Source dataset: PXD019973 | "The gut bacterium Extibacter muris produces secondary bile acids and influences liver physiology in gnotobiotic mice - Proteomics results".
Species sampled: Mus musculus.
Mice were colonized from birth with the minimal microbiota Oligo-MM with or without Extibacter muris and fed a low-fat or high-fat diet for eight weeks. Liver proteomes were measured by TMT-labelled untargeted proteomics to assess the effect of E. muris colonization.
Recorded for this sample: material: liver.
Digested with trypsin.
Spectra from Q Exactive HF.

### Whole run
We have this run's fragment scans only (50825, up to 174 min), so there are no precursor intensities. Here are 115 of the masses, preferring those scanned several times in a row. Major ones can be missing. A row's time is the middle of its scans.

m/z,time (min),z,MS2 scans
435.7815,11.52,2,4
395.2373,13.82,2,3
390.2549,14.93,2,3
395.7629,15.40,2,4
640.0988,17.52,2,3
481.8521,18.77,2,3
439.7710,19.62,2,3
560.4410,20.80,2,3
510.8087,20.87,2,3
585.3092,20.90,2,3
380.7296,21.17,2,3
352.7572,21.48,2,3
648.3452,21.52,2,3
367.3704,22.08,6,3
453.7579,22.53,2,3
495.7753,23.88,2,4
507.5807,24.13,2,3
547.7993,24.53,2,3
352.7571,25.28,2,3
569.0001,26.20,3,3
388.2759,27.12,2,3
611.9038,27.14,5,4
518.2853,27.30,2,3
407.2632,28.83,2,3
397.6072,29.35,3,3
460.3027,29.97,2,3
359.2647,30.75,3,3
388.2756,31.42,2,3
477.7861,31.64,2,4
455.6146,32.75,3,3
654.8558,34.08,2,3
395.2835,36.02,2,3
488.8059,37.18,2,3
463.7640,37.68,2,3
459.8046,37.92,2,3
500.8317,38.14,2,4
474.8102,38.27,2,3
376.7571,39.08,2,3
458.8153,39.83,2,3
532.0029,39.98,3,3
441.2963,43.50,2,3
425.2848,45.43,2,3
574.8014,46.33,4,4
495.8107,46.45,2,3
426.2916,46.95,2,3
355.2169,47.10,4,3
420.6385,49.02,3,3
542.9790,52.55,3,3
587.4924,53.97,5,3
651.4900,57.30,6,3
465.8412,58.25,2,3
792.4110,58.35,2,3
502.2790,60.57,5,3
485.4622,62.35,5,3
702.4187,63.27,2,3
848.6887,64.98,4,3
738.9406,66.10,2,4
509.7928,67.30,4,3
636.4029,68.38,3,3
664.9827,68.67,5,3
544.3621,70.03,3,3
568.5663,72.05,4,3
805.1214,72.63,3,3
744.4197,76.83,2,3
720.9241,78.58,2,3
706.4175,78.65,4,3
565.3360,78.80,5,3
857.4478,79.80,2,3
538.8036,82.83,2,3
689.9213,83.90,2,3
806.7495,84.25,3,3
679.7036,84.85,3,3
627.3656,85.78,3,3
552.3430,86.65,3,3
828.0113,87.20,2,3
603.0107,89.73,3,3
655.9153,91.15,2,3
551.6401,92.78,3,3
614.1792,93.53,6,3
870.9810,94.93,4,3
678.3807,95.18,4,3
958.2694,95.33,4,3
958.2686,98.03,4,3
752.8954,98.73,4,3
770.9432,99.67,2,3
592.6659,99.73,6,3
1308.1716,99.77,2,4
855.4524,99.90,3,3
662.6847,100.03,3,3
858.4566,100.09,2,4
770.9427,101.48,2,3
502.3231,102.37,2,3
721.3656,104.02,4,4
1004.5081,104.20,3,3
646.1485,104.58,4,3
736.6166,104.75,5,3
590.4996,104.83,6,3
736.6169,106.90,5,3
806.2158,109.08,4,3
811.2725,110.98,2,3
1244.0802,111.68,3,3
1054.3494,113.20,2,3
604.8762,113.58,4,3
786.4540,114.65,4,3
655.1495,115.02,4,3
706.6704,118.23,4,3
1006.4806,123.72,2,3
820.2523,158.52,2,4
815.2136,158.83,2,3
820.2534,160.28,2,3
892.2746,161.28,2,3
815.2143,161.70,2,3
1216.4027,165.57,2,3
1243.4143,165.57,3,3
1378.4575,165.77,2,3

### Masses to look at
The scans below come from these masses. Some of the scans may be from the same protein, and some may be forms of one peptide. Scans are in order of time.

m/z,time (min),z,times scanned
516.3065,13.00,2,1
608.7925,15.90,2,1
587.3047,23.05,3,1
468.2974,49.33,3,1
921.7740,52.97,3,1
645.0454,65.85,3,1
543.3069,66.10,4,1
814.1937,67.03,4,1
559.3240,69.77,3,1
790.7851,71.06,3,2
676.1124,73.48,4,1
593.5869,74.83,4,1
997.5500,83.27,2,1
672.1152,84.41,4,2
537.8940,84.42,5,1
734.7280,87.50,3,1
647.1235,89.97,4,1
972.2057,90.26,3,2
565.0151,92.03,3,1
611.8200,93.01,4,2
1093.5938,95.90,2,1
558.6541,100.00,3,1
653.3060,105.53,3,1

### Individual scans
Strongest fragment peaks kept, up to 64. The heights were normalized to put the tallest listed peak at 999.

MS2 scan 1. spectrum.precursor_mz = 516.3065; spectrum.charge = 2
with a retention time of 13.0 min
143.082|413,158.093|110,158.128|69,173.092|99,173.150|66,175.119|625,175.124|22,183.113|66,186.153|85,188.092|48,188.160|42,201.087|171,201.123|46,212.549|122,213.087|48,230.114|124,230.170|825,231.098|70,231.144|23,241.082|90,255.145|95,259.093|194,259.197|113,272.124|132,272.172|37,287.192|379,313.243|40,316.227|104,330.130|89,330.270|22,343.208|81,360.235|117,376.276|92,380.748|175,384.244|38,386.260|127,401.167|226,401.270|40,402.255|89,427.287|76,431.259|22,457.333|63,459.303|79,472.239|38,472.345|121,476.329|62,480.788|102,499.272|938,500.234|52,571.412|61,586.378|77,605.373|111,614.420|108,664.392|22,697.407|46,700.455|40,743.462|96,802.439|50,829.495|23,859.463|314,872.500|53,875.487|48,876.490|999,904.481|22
Leading candidate: AAEEVK(tmt)R
Estimated confidence: secure
Marked peaks: 175.119 (y1) | 380.748 (y4^2) | 480.788 (y6^2) | 143.082 (b2) | 272.124 (b3) | 401.167 (b4) | 500.234 (b5) | 158.093 (y1-NH3) | 614.420 (y3-NH3) | 743.462 (y4-NH3) | 872.500 (y5-NH3) | 472.239 (a5) | 330.130 (internal-AEE) | 586.378 (internal-EVK(tmt)) | 230.170 (tag ion)

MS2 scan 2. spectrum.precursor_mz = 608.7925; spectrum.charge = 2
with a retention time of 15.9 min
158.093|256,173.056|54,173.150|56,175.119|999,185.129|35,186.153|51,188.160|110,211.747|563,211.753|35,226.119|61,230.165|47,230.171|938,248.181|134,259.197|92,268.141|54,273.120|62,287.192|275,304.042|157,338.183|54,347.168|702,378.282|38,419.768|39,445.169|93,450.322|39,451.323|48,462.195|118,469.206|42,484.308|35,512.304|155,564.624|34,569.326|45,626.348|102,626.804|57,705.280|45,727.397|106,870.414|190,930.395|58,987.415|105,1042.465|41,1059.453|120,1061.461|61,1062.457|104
Leading candidate: (tmt)-GPQGGEDGDR
Estimated confidence: secure
Marked peaks: 175.119 (y1) | 347.168 (y3) | 462.195 (y4) | 705.280 (y7) | 930.395 (y9) | 287.192 (b1) | 512.304 (b3) | 569.326 (b4) | 626.348 (b5) | 870.414 (b7) | 1042.465 (b9) | 158.093 (y1-NH3) | 273.120 (y2-NH3) | 445.169 (y4-NH3) | 259.197 (a1) | 484.308 (a3) | 173.056 (internal-DG) | 226.119 (internal-PQ) | 469.206 (internal-PQGGE) | 230.171 (tag ion)

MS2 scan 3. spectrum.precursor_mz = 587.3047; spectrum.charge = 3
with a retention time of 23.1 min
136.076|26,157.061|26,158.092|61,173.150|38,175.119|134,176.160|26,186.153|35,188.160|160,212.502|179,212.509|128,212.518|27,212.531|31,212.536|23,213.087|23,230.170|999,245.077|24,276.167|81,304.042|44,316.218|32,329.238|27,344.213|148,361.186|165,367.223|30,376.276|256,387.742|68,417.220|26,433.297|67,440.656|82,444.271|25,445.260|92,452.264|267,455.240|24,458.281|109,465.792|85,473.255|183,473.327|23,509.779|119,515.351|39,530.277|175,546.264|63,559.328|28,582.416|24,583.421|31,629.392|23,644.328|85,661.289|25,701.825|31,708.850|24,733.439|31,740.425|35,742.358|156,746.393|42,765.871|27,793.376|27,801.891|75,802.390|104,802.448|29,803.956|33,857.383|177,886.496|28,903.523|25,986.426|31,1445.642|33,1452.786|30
Leading candidate: (tmt)-NEGPDDEQNRK(tmt)
Estimated confidence: secure
Marked peaks: 376.276 (y1) | 387.742 (y4^2) | 903.523 (y5) | 452.264 (y5^2) | 509.779 (y6^2) | 644.328 (y9^2) | 708.850 (y10^2) | 344.213 (b1) | 473.255 (b2) | 530.277 (b3) | 742.358 (b5) | 857.383 (b6) | 986.426 (b7) | 515.351 (y2-NH3) | 629.392 (y3-NH3) | 886.496 (y5-NH3) | 316.218 (a1) | 445.260 (a2) | 230.170 (tag ion)

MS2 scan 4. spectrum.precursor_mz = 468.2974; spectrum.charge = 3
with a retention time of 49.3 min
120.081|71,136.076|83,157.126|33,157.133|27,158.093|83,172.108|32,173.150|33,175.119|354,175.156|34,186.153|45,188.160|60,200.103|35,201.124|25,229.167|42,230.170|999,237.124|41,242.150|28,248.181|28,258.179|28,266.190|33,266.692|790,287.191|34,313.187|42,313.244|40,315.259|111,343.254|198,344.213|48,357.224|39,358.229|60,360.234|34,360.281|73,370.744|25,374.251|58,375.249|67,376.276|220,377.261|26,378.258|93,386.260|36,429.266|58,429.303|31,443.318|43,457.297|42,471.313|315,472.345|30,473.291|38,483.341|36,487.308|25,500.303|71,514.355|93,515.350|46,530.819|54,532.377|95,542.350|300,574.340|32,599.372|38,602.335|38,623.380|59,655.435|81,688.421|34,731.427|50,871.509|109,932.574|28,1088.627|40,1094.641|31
Leading candidate: (tmt)-LQAITDK(tmt)R
Estimated confidence: secure
Marked peaks: 175.119 (y1) | 532.377 (y2) | 266.692 (y2^2) | 932.574 (y6) | 530.819 (y7^2) | 343.254 (b1) | 471.313 (b2) | 542.350 (b3) | 655.435 (b4) | 871.509 (b6) | 158.093 (y1-NH3) | 515.350 (y2-NH3) | 258.179 (y2-NH3^2) | 731.427 (y4-NH3) | 315.259 (a1) | 443.318 (a2) | 514.355 (a3) | 172.108 (internal-QA-CO) | 200.103 (internal-QA) | 313.187 (internal-QAI) | 473.291 (internal-DK(tmt)) | 574.340 (internal-TDK(tmt)) | 230.170 (tag ion)

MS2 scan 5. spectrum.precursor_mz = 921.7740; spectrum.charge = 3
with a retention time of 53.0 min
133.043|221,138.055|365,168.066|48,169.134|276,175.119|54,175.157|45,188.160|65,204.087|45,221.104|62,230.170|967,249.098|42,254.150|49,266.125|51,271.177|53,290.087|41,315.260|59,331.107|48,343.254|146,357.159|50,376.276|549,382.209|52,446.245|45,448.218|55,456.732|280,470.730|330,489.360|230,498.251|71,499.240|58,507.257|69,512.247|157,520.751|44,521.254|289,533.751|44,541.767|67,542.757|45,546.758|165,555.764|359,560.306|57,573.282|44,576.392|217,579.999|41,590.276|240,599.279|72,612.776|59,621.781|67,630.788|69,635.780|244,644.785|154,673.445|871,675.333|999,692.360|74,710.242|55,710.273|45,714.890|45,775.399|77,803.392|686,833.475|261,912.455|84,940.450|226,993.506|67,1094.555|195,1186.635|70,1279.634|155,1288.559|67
Leading candidate: (tmt)-IGC(cam)DQHTSC(cam)PVGQTC(cam)C(cam)PSLK(tmt)
Estimated confidence: secure
Marked peaks: 376.276 (y1) | 489.360 (y2) | 576.392 (y3) | 673.445 (y4) | 833.475 (y5) | 993.506 (y6) | 1094.555 (y7) | 1279.634 (y9) | 343.254 (b1) | 560.306 (b3) | 675.333 (b4) | 803.392 (b5) | 940.450 (b6) | 470.730 (b6^2) | 521.254 (b7^2) | 1288.559 (b9) | 644.785 (b9^2) | 512.247 (b7-H2O^2) | 555.764 (b8-H2O^2) | 635.780 (b9-H2O^2) | 315.260 (a1) | 775.399 (a5) | 912.455 (a6) | 254.150 (internal-PVG) | 266.125 (internal-QH) | 357.159 (internal-C(cam)PV) | 382.209 (internal-PVGQ) | 133.043 (imm. C(cam)) | 230.170 (tag ion)

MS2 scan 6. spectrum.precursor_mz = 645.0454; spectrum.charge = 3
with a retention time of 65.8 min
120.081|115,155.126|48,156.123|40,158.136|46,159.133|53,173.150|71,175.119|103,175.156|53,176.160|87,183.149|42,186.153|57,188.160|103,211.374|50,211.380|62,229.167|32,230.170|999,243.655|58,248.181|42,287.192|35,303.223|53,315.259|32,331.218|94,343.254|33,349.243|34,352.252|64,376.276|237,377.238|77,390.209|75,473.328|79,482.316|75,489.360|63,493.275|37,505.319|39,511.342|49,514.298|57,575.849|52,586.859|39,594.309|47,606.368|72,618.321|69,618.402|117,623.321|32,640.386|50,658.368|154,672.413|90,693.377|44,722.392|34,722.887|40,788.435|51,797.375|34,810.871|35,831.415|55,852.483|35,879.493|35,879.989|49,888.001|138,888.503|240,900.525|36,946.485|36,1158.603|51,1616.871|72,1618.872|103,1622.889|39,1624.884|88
Leading candidate: (tmt)-TYVEK(tmt)VDELK(tmt) and a sodium ion in place of a proton (+21.982 Da), position not fixed by the fragments
Estimated confidence: uncertain
Marked peaks: 376.276 (y1) | 489.360 (y2) | 640.386 (y3) | 606.368 (y6^2) | 331.218 (b1) | 722.392 (b4) | 722.887 (b8^2) | 303.223 (a1) | 230.170 (tag ion)

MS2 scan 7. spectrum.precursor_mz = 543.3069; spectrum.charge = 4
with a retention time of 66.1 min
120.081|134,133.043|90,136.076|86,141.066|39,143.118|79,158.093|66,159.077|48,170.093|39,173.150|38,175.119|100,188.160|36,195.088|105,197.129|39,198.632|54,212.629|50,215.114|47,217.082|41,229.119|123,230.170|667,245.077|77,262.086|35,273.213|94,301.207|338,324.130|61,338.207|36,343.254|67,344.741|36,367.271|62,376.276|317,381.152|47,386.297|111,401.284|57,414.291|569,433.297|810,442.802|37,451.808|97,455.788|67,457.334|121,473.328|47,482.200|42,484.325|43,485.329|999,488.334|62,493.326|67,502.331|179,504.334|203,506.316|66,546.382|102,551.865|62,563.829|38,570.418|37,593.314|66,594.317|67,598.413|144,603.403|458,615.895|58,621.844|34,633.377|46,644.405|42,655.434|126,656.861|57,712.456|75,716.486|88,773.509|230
Leading candidate: (tmt)-ALALGGTC(cam)TGEHGIGLGK(tmt)
Estimated confidence: secure
Marked peaks: 376.276 (y1) | 433.297 (y2) | 546.382 (y3) | 603.403 (y4) | 716.486 (y5) | 773.509 (y6) | 455.788 (y7^2) | 301.207 (b1) | 414.291 (b2) | 485.329 (b3) | 598.413 (b4) | 655.434 (b5) | 712.456 (b6) | 273.213 (a1) | 386.297 (a2) | 457.334 (a3) | 570.418 (a4) | 141.066 (internal-GT-H2O) | 159.077 (internal-GT) | 195.088 (internal-HG) | 262.086 (internal-TC(cam)) | 324.130 (internal-GEH) | 381.152 (internal-GEHG) | 133.043 (imm. C(cam)) | 230.170 (tag ion)

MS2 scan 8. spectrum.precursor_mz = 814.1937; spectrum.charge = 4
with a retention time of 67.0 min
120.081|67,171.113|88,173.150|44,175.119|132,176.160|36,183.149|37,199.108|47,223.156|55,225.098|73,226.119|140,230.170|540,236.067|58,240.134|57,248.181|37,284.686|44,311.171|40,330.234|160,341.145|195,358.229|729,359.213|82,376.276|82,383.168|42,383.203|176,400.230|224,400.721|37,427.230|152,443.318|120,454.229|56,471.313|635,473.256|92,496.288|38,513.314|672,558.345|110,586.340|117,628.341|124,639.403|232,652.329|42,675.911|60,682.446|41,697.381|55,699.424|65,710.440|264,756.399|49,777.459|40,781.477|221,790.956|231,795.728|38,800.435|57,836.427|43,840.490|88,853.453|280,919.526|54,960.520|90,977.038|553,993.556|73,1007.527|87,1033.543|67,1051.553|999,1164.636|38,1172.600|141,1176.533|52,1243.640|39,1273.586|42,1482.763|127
Leading candidate: (tmt)-QLPAAAPDK(tmt)TEVTGDHIPTPQDLPQR
Estimated confidence: secure
Marked peaks: 175.119 (y1) | 400.230 (y3) | 513.314 (y4) | 628.341 (y5) | 756.399 (y6) | 853.453 (y7) | 427.230 (y7^2) | 1051.553 (y9) | 1164.636 (y10) | 358.229 (b1) | 471.313 (b2) | 639.403 (b4) | 710.440 (b5) | 781.477 (b6) | 993.556 (b8) | 675.911 (b9^2) | 790.956 (b11^2) | 840.490 (b12^2) | 919.526 (b14^2) | 977.038 (b15^2) | 697.381 (b16^3) | 383.203 (y3-NH3) | 496.288 (y4-NH3) | 836.427 (y7-NH3) | 1033.543 (y9-H2O) | 330.234 (a1) | 443.318 (a2) | 682.446 (a5) | 171.113 (internal-PT-CO) | 199.108 (internal-PT) | 226.119 (internal-PQ) | 240.134 (internal-PAA) | 311.171 (internal-PAAA) | 341.145 (internal-PQD) | 454.229 (internal-PQDL) | 652.329 (internal-PTPQDL) | 800.435 (internal-PDK(tmt)TE) | 230.170 (tag ion)

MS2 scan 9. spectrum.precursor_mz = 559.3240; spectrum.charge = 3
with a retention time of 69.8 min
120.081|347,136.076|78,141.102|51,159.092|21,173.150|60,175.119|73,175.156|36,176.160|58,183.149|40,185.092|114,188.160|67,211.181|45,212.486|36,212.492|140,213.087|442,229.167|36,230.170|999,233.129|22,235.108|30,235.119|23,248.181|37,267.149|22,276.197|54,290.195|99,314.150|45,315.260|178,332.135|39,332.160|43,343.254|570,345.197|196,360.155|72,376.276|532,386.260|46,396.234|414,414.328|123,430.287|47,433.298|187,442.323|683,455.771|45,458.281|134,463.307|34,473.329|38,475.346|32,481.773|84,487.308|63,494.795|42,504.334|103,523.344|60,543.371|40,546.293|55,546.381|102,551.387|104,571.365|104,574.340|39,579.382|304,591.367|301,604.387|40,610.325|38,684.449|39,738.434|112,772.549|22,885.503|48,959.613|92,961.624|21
Leading candidate: (tmt)-LVHPDFFSQK(tmt)
Estimated confidence: secure
Marked peaks: 376.276 (y1) | 504.334 (y2) | 591.367 (y3) | 738.434 (y4) | 885.503 (y5) | 343.254 (b1) | 442.323 (b2) | 579.382 (b3) | 290.195 (b3^2) | 396.234 (b5^2) | 487.308 (y2-NH3) | 574.340 (y3-NH3) | 315.260 (a1) | 414.328 (a2) | 551.387 (a3) | 185.092 (internal-PD-CO) | 213.087 (internal-PD) | 235.108 (internal-FS) | 235.119 (internal-HP) | 360.155 (internal-PDF) | 120.081 (imm. F) | 230.170 (tag ion)

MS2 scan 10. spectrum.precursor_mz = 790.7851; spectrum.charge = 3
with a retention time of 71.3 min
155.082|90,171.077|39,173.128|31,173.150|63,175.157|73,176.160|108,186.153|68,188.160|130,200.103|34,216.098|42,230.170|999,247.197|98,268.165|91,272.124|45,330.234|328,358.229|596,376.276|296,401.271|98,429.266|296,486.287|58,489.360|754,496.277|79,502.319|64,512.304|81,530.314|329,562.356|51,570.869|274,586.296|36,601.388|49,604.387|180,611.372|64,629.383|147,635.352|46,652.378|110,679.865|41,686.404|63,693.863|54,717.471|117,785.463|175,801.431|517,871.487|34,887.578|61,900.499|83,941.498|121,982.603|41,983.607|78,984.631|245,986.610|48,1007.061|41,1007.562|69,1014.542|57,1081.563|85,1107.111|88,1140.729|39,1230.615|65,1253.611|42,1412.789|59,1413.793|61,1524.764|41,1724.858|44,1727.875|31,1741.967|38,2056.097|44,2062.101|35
Leading candidate: (tmt)-QATVGDVNTDRPGLLDLK(tmt)
Estimated confidence: secure
Marked peaks: 376.276 (y1) | 489.360 (y2) | 604.387 (y3) | 717.471 (y4) | 887.578 (y6) | 984.631 (y7) | 1140.729 (y8) | 570.869 (y8^2) | 785.463 (y12^2) | 1741.967 (y14) | 871.487 (y14^2) | 1007.061 (y17^2) | 358.229 (b1) | 429.266 (b2) | 530.314 (b3) | 629.383 (b4) | 686.404 (b5) | 801.431 (b6) | 900.499 (b7) | 1014.542 (b8) | 1230.615 (b10) | 693.863 (b11^2) | 941.498 (b16^2) | 562.356 (y8-NH3^2) | 512.304 (b3-H2O) | 611.372 (b4-H2O) | 330.234 (a1) | 401.271 (a2) | 502.319 (a3) | 601.388 (a4) | 155.082 (internal-PG) | 216.098 (internal-NT) | 268.165 (internal-PGL) | 272.124 (internal-VGD) | 496.277 (internal-PGLLD) | 230.170 (tag ion) | 1007.562 (y17^2 13C)

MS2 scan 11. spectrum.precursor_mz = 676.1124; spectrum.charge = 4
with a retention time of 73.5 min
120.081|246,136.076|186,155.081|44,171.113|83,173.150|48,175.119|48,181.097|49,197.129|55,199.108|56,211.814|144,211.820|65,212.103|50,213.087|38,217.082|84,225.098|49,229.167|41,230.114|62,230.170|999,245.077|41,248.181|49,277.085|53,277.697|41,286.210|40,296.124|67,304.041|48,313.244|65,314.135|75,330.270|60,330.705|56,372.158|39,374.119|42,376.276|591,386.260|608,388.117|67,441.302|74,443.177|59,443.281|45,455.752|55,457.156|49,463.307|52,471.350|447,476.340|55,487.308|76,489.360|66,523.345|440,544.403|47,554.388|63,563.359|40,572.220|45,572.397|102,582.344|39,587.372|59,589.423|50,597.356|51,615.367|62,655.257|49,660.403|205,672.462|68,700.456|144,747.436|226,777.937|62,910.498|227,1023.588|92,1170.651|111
Leading candidate: LK(tmt)TQPTDEEM(ox)LFIYSHFK(tmt)
Estimated confidence: favoured
Could also be: LK(tmt)TQP(ox)TDEEMLFIYSHFK(tmt) [outside chance]
Same sequence; the site is what is uncertain.
Marked peaks, taking the likeliest candidate: 376.276 (y1) | 523.345 (y2) | 660.403 (y3) | 330.705 (y3^2) | 747.436 (y4) | 910.498 (y5) | 455.752 (y5^2) | 1023.588 (y6) | 1170.651 (y7) | 471.350 (b2) | 572.397 (b3) | 700.456 (b4) | 554.388 (b3-H2O) | 277.697 (b3-H2O^2) | 544.403 (a3) | 672.462 (a4) | 171.113 (internal-PT-CO) | 181.097 (internal-PT-H2O) | 199.108 (internal-PT) | 212.103 (internal-TQ-H2O) | 217.082 (internal-TD) | 225.098 (internal-SH) | 230.114 (internal-TQ) | 245.077 (internal-DE) | 277.085 (internal-EM(ox)) | 296.124 (internal-PTD-H2O) | 314.135 (internal-PTD) | 374.119 (internal-DEE) | 443.177 (internal-PTDE) | 572.220 (internal-PTDEE) | 587.372 (internal-K(tmt)TQ) | 120.081 (imm. F) | 136.076 (imm. Y) | 230.170 (tag ion)

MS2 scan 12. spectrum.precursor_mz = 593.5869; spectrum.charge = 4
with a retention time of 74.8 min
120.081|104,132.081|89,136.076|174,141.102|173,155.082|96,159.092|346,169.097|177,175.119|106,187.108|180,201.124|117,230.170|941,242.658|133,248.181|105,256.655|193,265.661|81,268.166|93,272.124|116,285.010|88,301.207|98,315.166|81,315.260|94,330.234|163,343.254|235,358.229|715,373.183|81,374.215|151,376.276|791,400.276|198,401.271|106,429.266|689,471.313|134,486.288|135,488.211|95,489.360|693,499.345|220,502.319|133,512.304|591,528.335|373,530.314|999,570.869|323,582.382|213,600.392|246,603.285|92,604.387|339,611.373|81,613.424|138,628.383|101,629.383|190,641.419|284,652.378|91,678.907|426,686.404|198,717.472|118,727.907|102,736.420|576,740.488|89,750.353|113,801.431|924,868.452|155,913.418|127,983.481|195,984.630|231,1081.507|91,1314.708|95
Compared with scan 10, the neutral mass is about 0.99 Da heavier. Shared peaks include that scan's b5, b6, y1, y2, y3, y4, y7 and y8^2.
Leading candidate: (tmt)-QATVGDVN(deam)TDRPGLLDLK(tmt)
Estimated confidence: secure
Marked peaks: 376.276 (y1) | 489.360 (y2) | 604.387 (y3) | 717.472 (y4) | 984.630 (y7) | 570.869 (y8^2) | 628.383 (y9^2) | 678.907 (y10^2) | 736.420 (y11^2) | 358.229 (b1) | 429.266 (b2) | 530.314 (b3) | 629.383 (b4) | 686.404 (b5) | 801.431 (b6) | 727.907 (y11-NH3^2) | 512.304 (b3-H2O) | 611.373 (b4-H2O) | 330.234 (a1) | 401.271 (a2) | 502.319 (a3) | 155.082 (internal-PG) | 201.124 (internal-TV) | 268.166 (internal-PGL) | 272.124 (internal-VGD) | 373.183 (internal-TDR) | 488.211 (internal-N(deam)TDR) | 230.170 (tag ion)

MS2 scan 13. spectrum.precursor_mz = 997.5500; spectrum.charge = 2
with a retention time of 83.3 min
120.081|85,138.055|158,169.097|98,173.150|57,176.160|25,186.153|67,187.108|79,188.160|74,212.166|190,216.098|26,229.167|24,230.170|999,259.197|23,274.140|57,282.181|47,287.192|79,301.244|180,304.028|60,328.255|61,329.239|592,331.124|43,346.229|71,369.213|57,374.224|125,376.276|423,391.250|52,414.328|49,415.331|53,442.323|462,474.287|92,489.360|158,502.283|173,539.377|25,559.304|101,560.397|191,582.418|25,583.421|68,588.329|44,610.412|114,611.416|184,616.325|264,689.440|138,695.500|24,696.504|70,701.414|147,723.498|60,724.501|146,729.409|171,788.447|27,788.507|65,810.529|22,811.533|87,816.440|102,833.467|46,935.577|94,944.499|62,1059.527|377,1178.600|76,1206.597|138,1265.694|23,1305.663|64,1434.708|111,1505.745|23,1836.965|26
Leading candidate: (tmt)-GSQGGLSQDFVEALK(tmt)
Estimated confidence: secure
Marked peaks: 376.276 (y1) | 489.360 (y2) | 560.397 (y3) | 689.440 (y4) | 788.507 (y5) | 935.577 (y6) | 1265.694 (y9) | 287.192 (b1) | 374.224 (b2) | 502.283 (b3) | 559.304 (b4) | 616.325 (b5) | 729.409 (b6) | 816.440 (b7) | 944.499 (b8) | 1059.527 (b9) | 1206.597 (b10) | 1305.663 (b11) | 1434.708 (b12) | 1505.745 (b13) | 259.197 (a1) | 346.229 (a2) | 474.287 (a3) | 588.329 (a5) | 701.414 (a6) | 788.447 (a7) | 1178.600 (a10) | 216.098 (internal-SQ) | 331.124 (internal-SQD) | 120.081 (imm. F) | 230.170 (tag ion)

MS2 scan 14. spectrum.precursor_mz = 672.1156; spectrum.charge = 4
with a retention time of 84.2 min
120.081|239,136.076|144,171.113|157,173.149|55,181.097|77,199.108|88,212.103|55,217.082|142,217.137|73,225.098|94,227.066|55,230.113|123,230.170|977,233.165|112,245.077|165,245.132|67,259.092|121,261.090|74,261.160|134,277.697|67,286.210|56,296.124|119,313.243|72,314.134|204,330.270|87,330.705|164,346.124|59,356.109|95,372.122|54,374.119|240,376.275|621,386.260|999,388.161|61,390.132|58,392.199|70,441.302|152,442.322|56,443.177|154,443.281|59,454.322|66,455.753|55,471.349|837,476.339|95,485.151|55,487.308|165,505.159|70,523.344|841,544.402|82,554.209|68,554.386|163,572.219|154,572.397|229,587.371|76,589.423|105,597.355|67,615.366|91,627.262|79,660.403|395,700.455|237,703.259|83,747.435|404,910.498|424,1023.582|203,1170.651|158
Leading candidate: LK(tmt)TQPTDEEMLFIYSHFK(tmt)
Estimated confidence: secure
Marked peaks: 376.275 (y1) | 523.344 (y2) | 660.403 (y3) | 330.705 (y3^2) | 747.435 (y4) | 910.498 (y5) | 455.753 (y5^2) | 1023.582 (y6) | 1170.651 (y7) | 471.349 (b2) | 572.397 (b3) | 700.455 (b4) | 454.322 (b2-NH3) | 554.386 (b3-H2O) | 277.697 (b3-H2O^2) | 544.402 (a3) | 171.113 (internal-PT-CO) | 181.097 (internal-PT-H2O) | 199.108 (internal-PT) | 212.103 (internal-TQ-H2O) | 217.082 (internal-TD) | 217.137 (internal-ML-CO) | 225.098 (internal-SH) | 227.066 (internal-DE-H2O) | 230.113 (internal-TQ) | 233.165 (internal-LF-CO) | 245.077 (internal-DE) | 245.132 (internal-ML) | 259.092 (internal-EE) | 261.090 (internal-EM) | 261.160 (internal-LF) | 296.124 (internal-PTD-H2O) | 314.134 (internal-PTD) | 346.124 (internal-TDE) | 356.109 (internal-DEE-H2O) | 372.122 (internal-EEM-H2O) | 374.119 (internal-DEE) | 388.161 (internal-YSH) | 390.132 (internal-EEM) | 392.199 (internal-MLF) | 443.177 (internal-PTDE) | 505.159 (internal-DEEM) | 572.219 (internal-PTDEE) | 587.371 (internal-K(tmt)TQ) | 703.259 (internal-PTDEEM) | 120.081 (imm. F) | 136.076 (imm. Y) | 230.170 (tag ion)

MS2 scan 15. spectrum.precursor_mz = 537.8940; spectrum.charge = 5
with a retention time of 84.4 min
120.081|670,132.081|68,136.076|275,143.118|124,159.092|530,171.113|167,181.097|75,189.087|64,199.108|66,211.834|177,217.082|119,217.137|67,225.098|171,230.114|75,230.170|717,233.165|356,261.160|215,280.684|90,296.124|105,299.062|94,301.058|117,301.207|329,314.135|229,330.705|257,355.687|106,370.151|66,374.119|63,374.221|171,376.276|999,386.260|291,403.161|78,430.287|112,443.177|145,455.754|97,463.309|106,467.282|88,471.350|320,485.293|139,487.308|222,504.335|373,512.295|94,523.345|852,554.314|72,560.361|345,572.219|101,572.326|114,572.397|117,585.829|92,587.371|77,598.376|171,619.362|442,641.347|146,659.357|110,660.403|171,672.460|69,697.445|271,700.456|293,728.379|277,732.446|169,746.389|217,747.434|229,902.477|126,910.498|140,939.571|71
Same neutral mass as scan 14, at another charge and at about the same time. The peaks in common include scan 14's b4, y1, y2, y3, y3^2, y4, y5 and y5^2.
Leading candidate: LK(tmt)TQPTDEEMLFIYSHFK(tmt)
Estimated confidence: secure
Marked peaks: 376.276 (y1) | 523.345 (y2) | 660.403 (y3) | 330.705 (y3^2) | 747.434 (y4) | 374.221 (y4^2) | 910.498 (y5) | 455.754 (y5^2) | 512.295 (y6^2) | 585.829 (y7^2) | 471.350 (b2) | 572.397 (b3) | 700.456 (b4) | 672.460 (a4) | 296.124 (internal-PTD-H2O) | 314.135 (internal-PTD) | 374.119 (internal-DEE) | 443.177 (internal-PTDE) | 572.219 (internal-PTDEE) | 587.371 (internal-K(tmt)TQ) | 120.081 (imm. F) | 136.076 (imm. Y) | 230.170 (tag ion)

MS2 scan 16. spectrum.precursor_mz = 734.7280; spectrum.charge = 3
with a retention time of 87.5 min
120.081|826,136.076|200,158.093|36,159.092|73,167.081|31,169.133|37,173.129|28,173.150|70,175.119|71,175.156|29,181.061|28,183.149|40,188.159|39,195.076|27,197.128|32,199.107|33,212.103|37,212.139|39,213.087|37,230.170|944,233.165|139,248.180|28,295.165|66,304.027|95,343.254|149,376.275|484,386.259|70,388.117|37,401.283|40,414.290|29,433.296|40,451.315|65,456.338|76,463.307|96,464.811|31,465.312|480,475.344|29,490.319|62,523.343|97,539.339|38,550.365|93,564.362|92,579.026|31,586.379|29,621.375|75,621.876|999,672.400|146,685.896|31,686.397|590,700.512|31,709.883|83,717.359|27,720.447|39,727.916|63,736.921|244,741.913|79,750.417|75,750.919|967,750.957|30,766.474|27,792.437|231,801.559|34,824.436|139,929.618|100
Leading candidate: (tmt)-LK(tmt)TQPTDEEM(ox)LFIY
Estimated confidence: secure
Marked peaks: 295.165 (y2) | 343.254 (b1) | 700.512 (b2) | 801.559 (b3) | 401.283 (b3^2) | 929.618 (b4) | 465.312 (b4^2) | 564.362 (b6^2) | 621.876 (b7^2) | 686.397 (b8^2) | 750.919 (b9^2) | 824.436 (b10^2) | 741.913 (b9-H2O^2) | 199.107 (internal-PT) | 120.081 (imm. F) | 136.076 (imm. Y) | 230.170 (tag ion)

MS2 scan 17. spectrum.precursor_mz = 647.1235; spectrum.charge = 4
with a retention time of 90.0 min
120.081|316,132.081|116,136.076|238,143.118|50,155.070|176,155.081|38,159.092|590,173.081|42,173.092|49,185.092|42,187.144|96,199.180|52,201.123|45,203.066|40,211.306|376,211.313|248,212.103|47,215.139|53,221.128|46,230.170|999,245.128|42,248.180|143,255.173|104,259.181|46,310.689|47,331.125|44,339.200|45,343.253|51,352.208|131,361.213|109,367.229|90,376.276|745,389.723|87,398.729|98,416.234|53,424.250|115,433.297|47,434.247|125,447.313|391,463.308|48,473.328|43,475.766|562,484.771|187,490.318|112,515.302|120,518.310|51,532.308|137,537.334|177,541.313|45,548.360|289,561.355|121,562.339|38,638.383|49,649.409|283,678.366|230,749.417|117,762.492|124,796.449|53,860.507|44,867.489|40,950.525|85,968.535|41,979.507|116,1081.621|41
Leading candidate: (tmt)-HGLTTGATLISDQWLLTTAK(tmt)
Estimated confidence: secure
Marked peaks: 376.276 (y1) | 447.313 (y2) | 548.360 (y3) | 649.409 (y4) | 762.492 (y5) | 367.229 (b1) | 424.250 (b2) | 537.334 (b3) | 638.383 (b4) | 796.449 (b6) | 398.729 (b6^2) | 867.489 (b7) | 434.247 (b7^2) | 968.535 (b8) | 484.771 (b8^2) | 1081.621 (b9) | 541.313 (b9^2) | 310.689 (b4-H2O^2) | 361.213 (b5-H2O^2) | 389.723 (b6-H2O^2) | 950.525 (b8-H2O) | 475.766 (b8-H2O^2) | 532.308 (b9-H2O^2) | 155.081 (internal-AT-H2O) | 173.092 (internal-AT) | 187.144 (internal-LT-CO) | 201.123 (internal-IS) | 203.066 (internal-SD) | 215.139 (internal-LT) | 331.125 (internal-SDQ) | 159.092 (imm. W) | 230.170 (tag ion)

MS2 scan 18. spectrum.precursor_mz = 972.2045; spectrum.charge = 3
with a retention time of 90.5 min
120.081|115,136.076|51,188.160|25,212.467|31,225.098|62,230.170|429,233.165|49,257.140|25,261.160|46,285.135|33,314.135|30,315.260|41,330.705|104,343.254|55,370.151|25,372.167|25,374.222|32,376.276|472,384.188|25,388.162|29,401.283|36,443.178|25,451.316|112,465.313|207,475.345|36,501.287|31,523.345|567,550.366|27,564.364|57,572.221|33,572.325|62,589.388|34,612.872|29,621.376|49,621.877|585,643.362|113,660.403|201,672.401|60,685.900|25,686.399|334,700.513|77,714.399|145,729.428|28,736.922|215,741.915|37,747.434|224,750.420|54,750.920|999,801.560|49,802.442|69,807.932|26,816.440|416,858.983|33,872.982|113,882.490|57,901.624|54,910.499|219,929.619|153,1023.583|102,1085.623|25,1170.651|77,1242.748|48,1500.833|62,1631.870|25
Relative to scan 15, the neutral mass is about 229.16 Da heavier. Shared peaks include that scan's y1, y2, y3, y3^2, y4, y4^2 and y5. Shifted by that mass: that scan's b2 to 700.513, b3 to 801.560, b4 to 929.619.
Leading candidate: (tmt)-LK(tmt)TQPTDEEMLFIYSHFK(tmt)
Estimated confidence: secure
Marked peaks: 376.276 (y1) | 523.345 (y2) | 660.403 (y3) | 330.705 (y3^2) | 747.434 (y4) | 374.222 (y4^2) | 910.499 (y5) | 1023.583 (y6) | 1170.651 (y7) | 343.254 (b1) | 700.513 (b2) | 801.560 (b3) | 401.283 (b3^2) | 929.619 (b4) | 465.313 (b4^2) | 564.364 (b6^2) | 1242.748 (b7) | 621.877 (b7^2) | 686.399 (b8^2) | 1500.833 (b9) | 750.920 (b9^2) | 1631.870 (b10) | 816.440 (b10^2) | 872.982 (b11^2) | 729.428 (y4-H2O) | 612.872 (b7-H2O^2) | 741.915 (b9-H2O^2) | 807.932 (b10-NH3^2) | 315.260 (a1) | 901.624 (a4) | 225.098 (internal-SH) | 233.165 (internal-LF-CO) | 257.140 (internal-HF-CO) | 261.160 (internal-LF) | 285.135 (internal-HF) | 314.135 (internal-PTD) | 370.151 (internal-YSH-H2O) | 372.167 (internal-SHF) | 388.162 (internal-YSH) | 443.178 (internal-PTDE) | 572.221 (internal-PTDEE) | 120.081 (imm. F) | 136.076 (imm. Y) | 230.170 (tag ion)

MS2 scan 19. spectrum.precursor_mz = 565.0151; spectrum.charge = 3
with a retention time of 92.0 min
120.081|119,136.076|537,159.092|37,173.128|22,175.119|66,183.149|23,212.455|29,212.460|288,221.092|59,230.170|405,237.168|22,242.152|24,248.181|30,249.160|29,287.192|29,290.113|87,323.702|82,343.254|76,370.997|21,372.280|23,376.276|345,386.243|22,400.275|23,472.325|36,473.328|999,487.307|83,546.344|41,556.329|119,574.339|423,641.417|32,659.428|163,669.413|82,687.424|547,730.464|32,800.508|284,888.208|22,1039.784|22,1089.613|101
Leading candidate: (tmt)-GLSSLLYGSIPK(tmt)
Estimated confidence: secure
Marked peaks: 376.276 (y1) | 473.328 (y2) | 237.168 (y2^2) | 730.464 (y5) | 287.192 (b1) | 400.275 (b2) | 487.307 (b3) | 574.339 (b4) | 687.424 (b5) | 800.508 (b6) | 556.329 (b4-H2O) | 669.413 (b5-H2O) | 1089.613 (b9-H2O) | 372.280 (a2) | 546.344 (a4) | 659.428 (a5) | 221.092 (internal-YG) | 136.076 (imm. Y) | 230.170 (tag ion)

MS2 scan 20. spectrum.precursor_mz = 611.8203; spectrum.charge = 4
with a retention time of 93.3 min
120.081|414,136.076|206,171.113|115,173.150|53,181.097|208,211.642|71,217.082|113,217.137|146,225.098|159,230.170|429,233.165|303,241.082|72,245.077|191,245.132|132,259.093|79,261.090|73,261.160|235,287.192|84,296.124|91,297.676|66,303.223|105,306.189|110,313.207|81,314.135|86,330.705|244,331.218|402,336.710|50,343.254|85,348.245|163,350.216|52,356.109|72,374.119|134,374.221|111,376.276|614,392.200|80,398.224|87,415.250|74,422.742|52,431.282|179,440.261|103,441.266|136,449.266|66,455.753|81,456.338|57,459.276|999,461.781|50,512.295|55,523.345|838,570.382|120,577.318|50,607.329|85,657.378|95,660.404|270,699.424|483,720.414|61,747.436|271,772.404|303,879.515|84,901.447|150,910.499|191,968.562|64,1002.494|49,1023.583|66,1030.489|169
Against scan 14, this peptide measures about 241.18 Da lighter. Shared peaks include scan 14's y1, y2, y3, y3^2, y4, y5, y5^2 and y6. Shifted by that mass: scan 14's b3 to 331.218 (b1 here), b4 to 459.276 (b2 here).
Leading candidate: (tmt)-TQPTDEEMLFIYSHFK(tmt)
Estimated confidence: secure
Marked peaks: 376.276 (y1) | 523.345 (y2) | 660.404 (y3) | 330.705 (y3^2) | 747.436 (y4) | 374.221 (y4^2) | 910.499 (y5) | 455.753 (y5^2) | 1023.583 (y6) | 512.295 (y6^2) | 331.218 (b1) | 459.276 (b2) | 657.378 (b4) | 772.404 (b5) | 901.447 (b6) | 1030.489 (b7) | 577.318 (y7-NH3^2) | 441.266 (b2-H2O) | 303.223 (a1) | 431.282 (a2) | 1002.494 (a7) | 217.082 (internal-TD) | 217.137 (internal-ML-CO) | 225.098 (internal-SH) | 233.165 (internal-LF-CO) | 241.082 (internal-EE-H2O) | 245.077 (internal-DE) | 245.132 (internal-ML) | 259.093 (internal-EE) | 261.090 (internal-EM) | 261.160 (internal-LF) | 296.124 (internal-PTD-H2O) | 314.135 (internal-PTD) | 356.109 (internal-DEE-H2O) | 374.119 (internal-DEE) | 392.200 (internal-MLF) | 120.081 (imm. F) | 136.076 (imm. Y) | 230.170 (tag ion)

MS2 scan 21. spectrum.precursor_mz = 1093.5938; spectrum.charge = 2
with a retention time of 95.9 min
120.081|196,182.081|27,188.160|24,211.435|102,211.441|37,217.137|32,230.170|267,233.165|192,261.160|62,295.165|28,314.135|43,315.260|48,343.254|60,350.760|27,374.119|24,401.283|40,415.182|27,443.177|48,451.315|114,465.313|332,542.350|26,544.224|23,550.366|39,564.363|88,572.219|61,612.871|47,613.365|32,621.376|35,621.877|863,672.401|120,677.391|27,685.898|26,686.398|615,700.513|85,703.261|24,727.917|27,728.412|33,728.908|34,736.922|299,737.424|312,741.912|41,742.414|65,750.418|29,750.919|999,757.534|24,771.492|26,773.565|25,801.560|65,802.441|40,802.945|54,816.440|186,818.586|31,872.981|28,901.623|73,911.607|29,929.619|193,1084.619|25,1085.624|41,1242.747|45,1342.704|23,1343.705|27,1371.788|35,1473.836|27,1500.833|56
Relative to scan 16, the neutral mass is about 15.99 Da lighter. The peaks in common include that scan's b1, b2, b3, b4, b7^2, b8^2, b9^2 and y2. Moved by the same mass, divided by the ion's charge: scan 16's b10^2 to 816.440.
Leading candidate: (tmt)-LK(tmt)TQPTDEEMLFIY
Estimated confidence: secure
Marked peaks: 182.081 (y1) | 295.165 (y2) | 343.254 (b1) | 700.513 (b2) | 801.560 (b3) | 929.619 (b4) | 1242.747 (b7) | 621.877 (b7^2) | 1371.788 (b8) | 686.398 (b8^2) | 1500.833 (b9) | 750.919 (b9^2) | 816.440 (b10^2) | 872.981 (b11^2) | 911.607 (b4-H2O) | 612.871 (b7-H2O^2) | 613.365 (b7-NH3^2) | 677.391 (b8-H2O^2) | 741.912 (b9-H2O^2) | 315.260 (a1) | 773.565 (a3) | 901.623 (a4) | 233.165 (internal-LF-CO) | 261.160 (internal-LF) | 314.135 (internal-PTD) | 374.119 (internal-DEE) | 443.177 (internal-PTDE) | 572.219 (internal-PTDEE) | 703.261 (internal-PTDEEM) | 120.081 (imm. F) | 230.170 (tag ion) | 742.414 (b9-H2O^2 13C)

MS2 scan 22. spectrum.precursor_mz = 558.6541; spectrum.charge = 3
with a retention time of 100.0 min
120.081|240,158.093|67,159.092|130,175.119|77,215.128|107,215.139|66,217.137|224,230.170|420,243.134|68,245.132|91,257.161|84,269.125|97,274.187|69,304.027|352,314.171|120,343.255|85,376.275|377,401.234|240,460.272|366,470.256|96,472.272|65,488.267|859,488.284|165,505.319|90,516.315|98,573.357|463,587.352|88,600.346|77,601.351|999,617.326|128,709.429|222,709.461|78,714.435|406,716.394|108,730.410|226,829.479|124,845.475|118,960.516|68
Leading candidate: (tmt)-GNSIIMLEALERV
Estimated confidence: secure
Marked peaks: 274.187 (y2) | 516.315 (y4) | 587.352 (y5) | 716.394 (y6) | 829.479 (y7) | 960.516 (y8) | 401.234 (b2) | 488.267 (b3) | 601.351 (b4) | 714.435 (b5) | 845.475 (b6) | 257.161 (y2-NH3) | 470.256 (b3-H2O) | 460.272 (a3) | 573.357 (a4) | 215.139 (internal-LE-CO) | 217.137 (internal-IM-CO) | 243.134 (internal-LE) | 245.132 (internal-IM) | 314.171 (internal-LEA) | 230.170 (tag ion)

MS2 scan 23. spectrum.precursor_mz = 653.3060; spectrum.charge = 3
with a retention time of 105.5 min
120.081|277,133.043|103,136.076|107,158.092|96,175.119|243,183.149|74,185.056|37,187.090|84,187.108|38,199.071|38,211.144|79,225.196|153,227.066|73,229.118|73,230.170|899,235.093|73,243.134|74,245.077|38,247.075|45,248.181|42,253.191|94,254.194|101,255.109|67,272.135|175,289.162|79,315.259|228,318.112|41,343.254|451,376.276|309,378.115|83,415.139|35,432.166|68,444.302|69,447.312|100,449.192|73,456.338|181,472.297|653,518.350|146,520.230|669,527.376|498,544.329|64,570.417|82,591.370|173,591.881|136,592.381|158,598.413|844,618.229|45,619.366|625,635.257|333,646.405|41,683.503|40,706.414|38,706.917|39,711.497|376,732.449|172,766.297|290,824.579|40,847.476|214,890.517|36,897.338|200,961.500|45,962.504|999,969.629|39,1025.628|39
Leading candidate: (tmt)-IEFLDDVMMDAC(cam)NR
Estimated confidence: secure
Marked peaks: 175.119 (y1) | 289.162 (y2) | 449.192 (y3) | 520.230 (y4) | 635.257 (y5) | 766.297 (y6) | 897.338 (y7) | 343.254 (b1) | 472.297 (b2) | 619.366 (b3) | 732.449 (b4) | 847.476 (b5) | 962.504 (b6) | 158.092 (y1-NH3) | 272.135 (y2-NH3) | 432.166 (y3-NH3) | 618.229 (y5-NH3) | 315.259 (a1) | 444.302 (a2) | 591.370 (a3) | 229.118 (internal-LD) | 247.075 (internal-MD) | 318.112 (internal-MDA) | 378.115 (internal-MMD) | 120.081 (imm. F) | 133.043 (imm. C(cam)) | 230.170 (tag ion)

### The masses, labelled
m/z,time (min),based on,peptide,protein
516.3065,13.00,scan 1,AAEEVK(tmt)R,Dbi
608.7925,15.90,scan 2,(tmt)-GPQGGEDGDR,Mmab
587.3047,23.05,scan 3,(tmt)-NEGPDDEQNRK(tmt),Palmd
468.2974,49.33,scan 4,(tmt)-LQAITDK(tmt)R,Palmd
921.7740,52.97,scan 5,(tmt)-IGC(cam)DQHTSC(cam)PVGQTC(cam)C(cam)PSLK(tmt),Grn
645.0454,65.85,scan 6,(tmt)-TYVEK(tmt)VDELK(tmt) + a sodium ion in place of a proton (+21.982 Da) (site open) (only a guess),"Dbi, if the peptide is right"
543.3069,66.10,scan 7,(tmt)-ALALGGTC(cam)TGEHGIGLGK(tmt),Ldhd
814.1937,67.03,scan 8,(tmt)-QLPAAAPDK(tmt)TEVTGDHIPTPQDLPQR,Arpp19
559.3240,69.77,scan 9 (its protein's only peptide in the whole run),(tmt)-LVHPDFFSQK(tmt),Hscb (rests on one peptide)
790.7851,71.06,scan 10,(tmt)-QATVGDVNTDRPGLLDLK(tmt),Dbi
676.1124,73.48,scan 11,LK(tmt)TQPTDEEM(ox)LFIYSHFK(tmt) (site uncertain),Dbi
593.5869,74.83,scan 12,(tmt)-QATVGDVN(deam)TDRPGLLDLK(tmt),Dbi
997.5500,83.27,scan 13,(tmt)-GSQGGLSQDFVEALK(tmt),Ldhd
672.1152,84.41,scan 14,LK(tmt)TQPTDEEMLFIYSHFK(tmt),Dbi
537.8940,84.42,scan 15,LK(tmt)TQPTDEEMLFIYSHFK(tmt),Dbi
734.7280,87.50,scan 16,(tmt)-LK(tmt)TQPTDEEM(ox)LFIY,Dbi
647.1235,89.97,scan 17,(tmt)-HGLTTGATLISDQWLLTTAK(tmt),Hp
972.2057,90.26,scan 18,(tmt)-LK(tmt)TQPTDEEMLFIYSHFK(tmt),Dbi
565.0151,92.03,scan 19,(tmt)-GLSSLLYGSIPK(tmt),Slc25a1
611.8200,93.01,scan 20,(tmt)-TQPTDEEMLFIYSHFK(tmt),Dbi
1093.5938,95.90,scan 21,(tmt)-LK(tmt)TQPTDEEMLFIY,Dbi
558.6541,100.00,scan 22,(tmt)-GNSIIMLEALERV,Snrpg
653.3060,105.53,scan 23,(tmt)-IEFLDDVMMDAC(cam)NR,Ldhd

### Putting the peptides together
- Scans 1, 10, 11, 12, 14, 15, 16, 18, 20 and 21: 5 peptides of Acyl-CoA-binding protein (Dbi, P31786). These scans cover residues 9-51 of its 87 residues. Scan 6 may belong here too.
- Scans 3 and 4: 2 peptides of Palmdelphin (Palmd, Q9JHU2). These scans cover residues 11-18 and 160-170 of its 551 residues.
- Scans 7, 13 and 23: 3 peptides of Probable D-lactate dehydrogenase, mitochondrial (Ldhd, Q7TNG8). These scans cover residues 22-36, 276-289 and 432-449 of its 484 residues.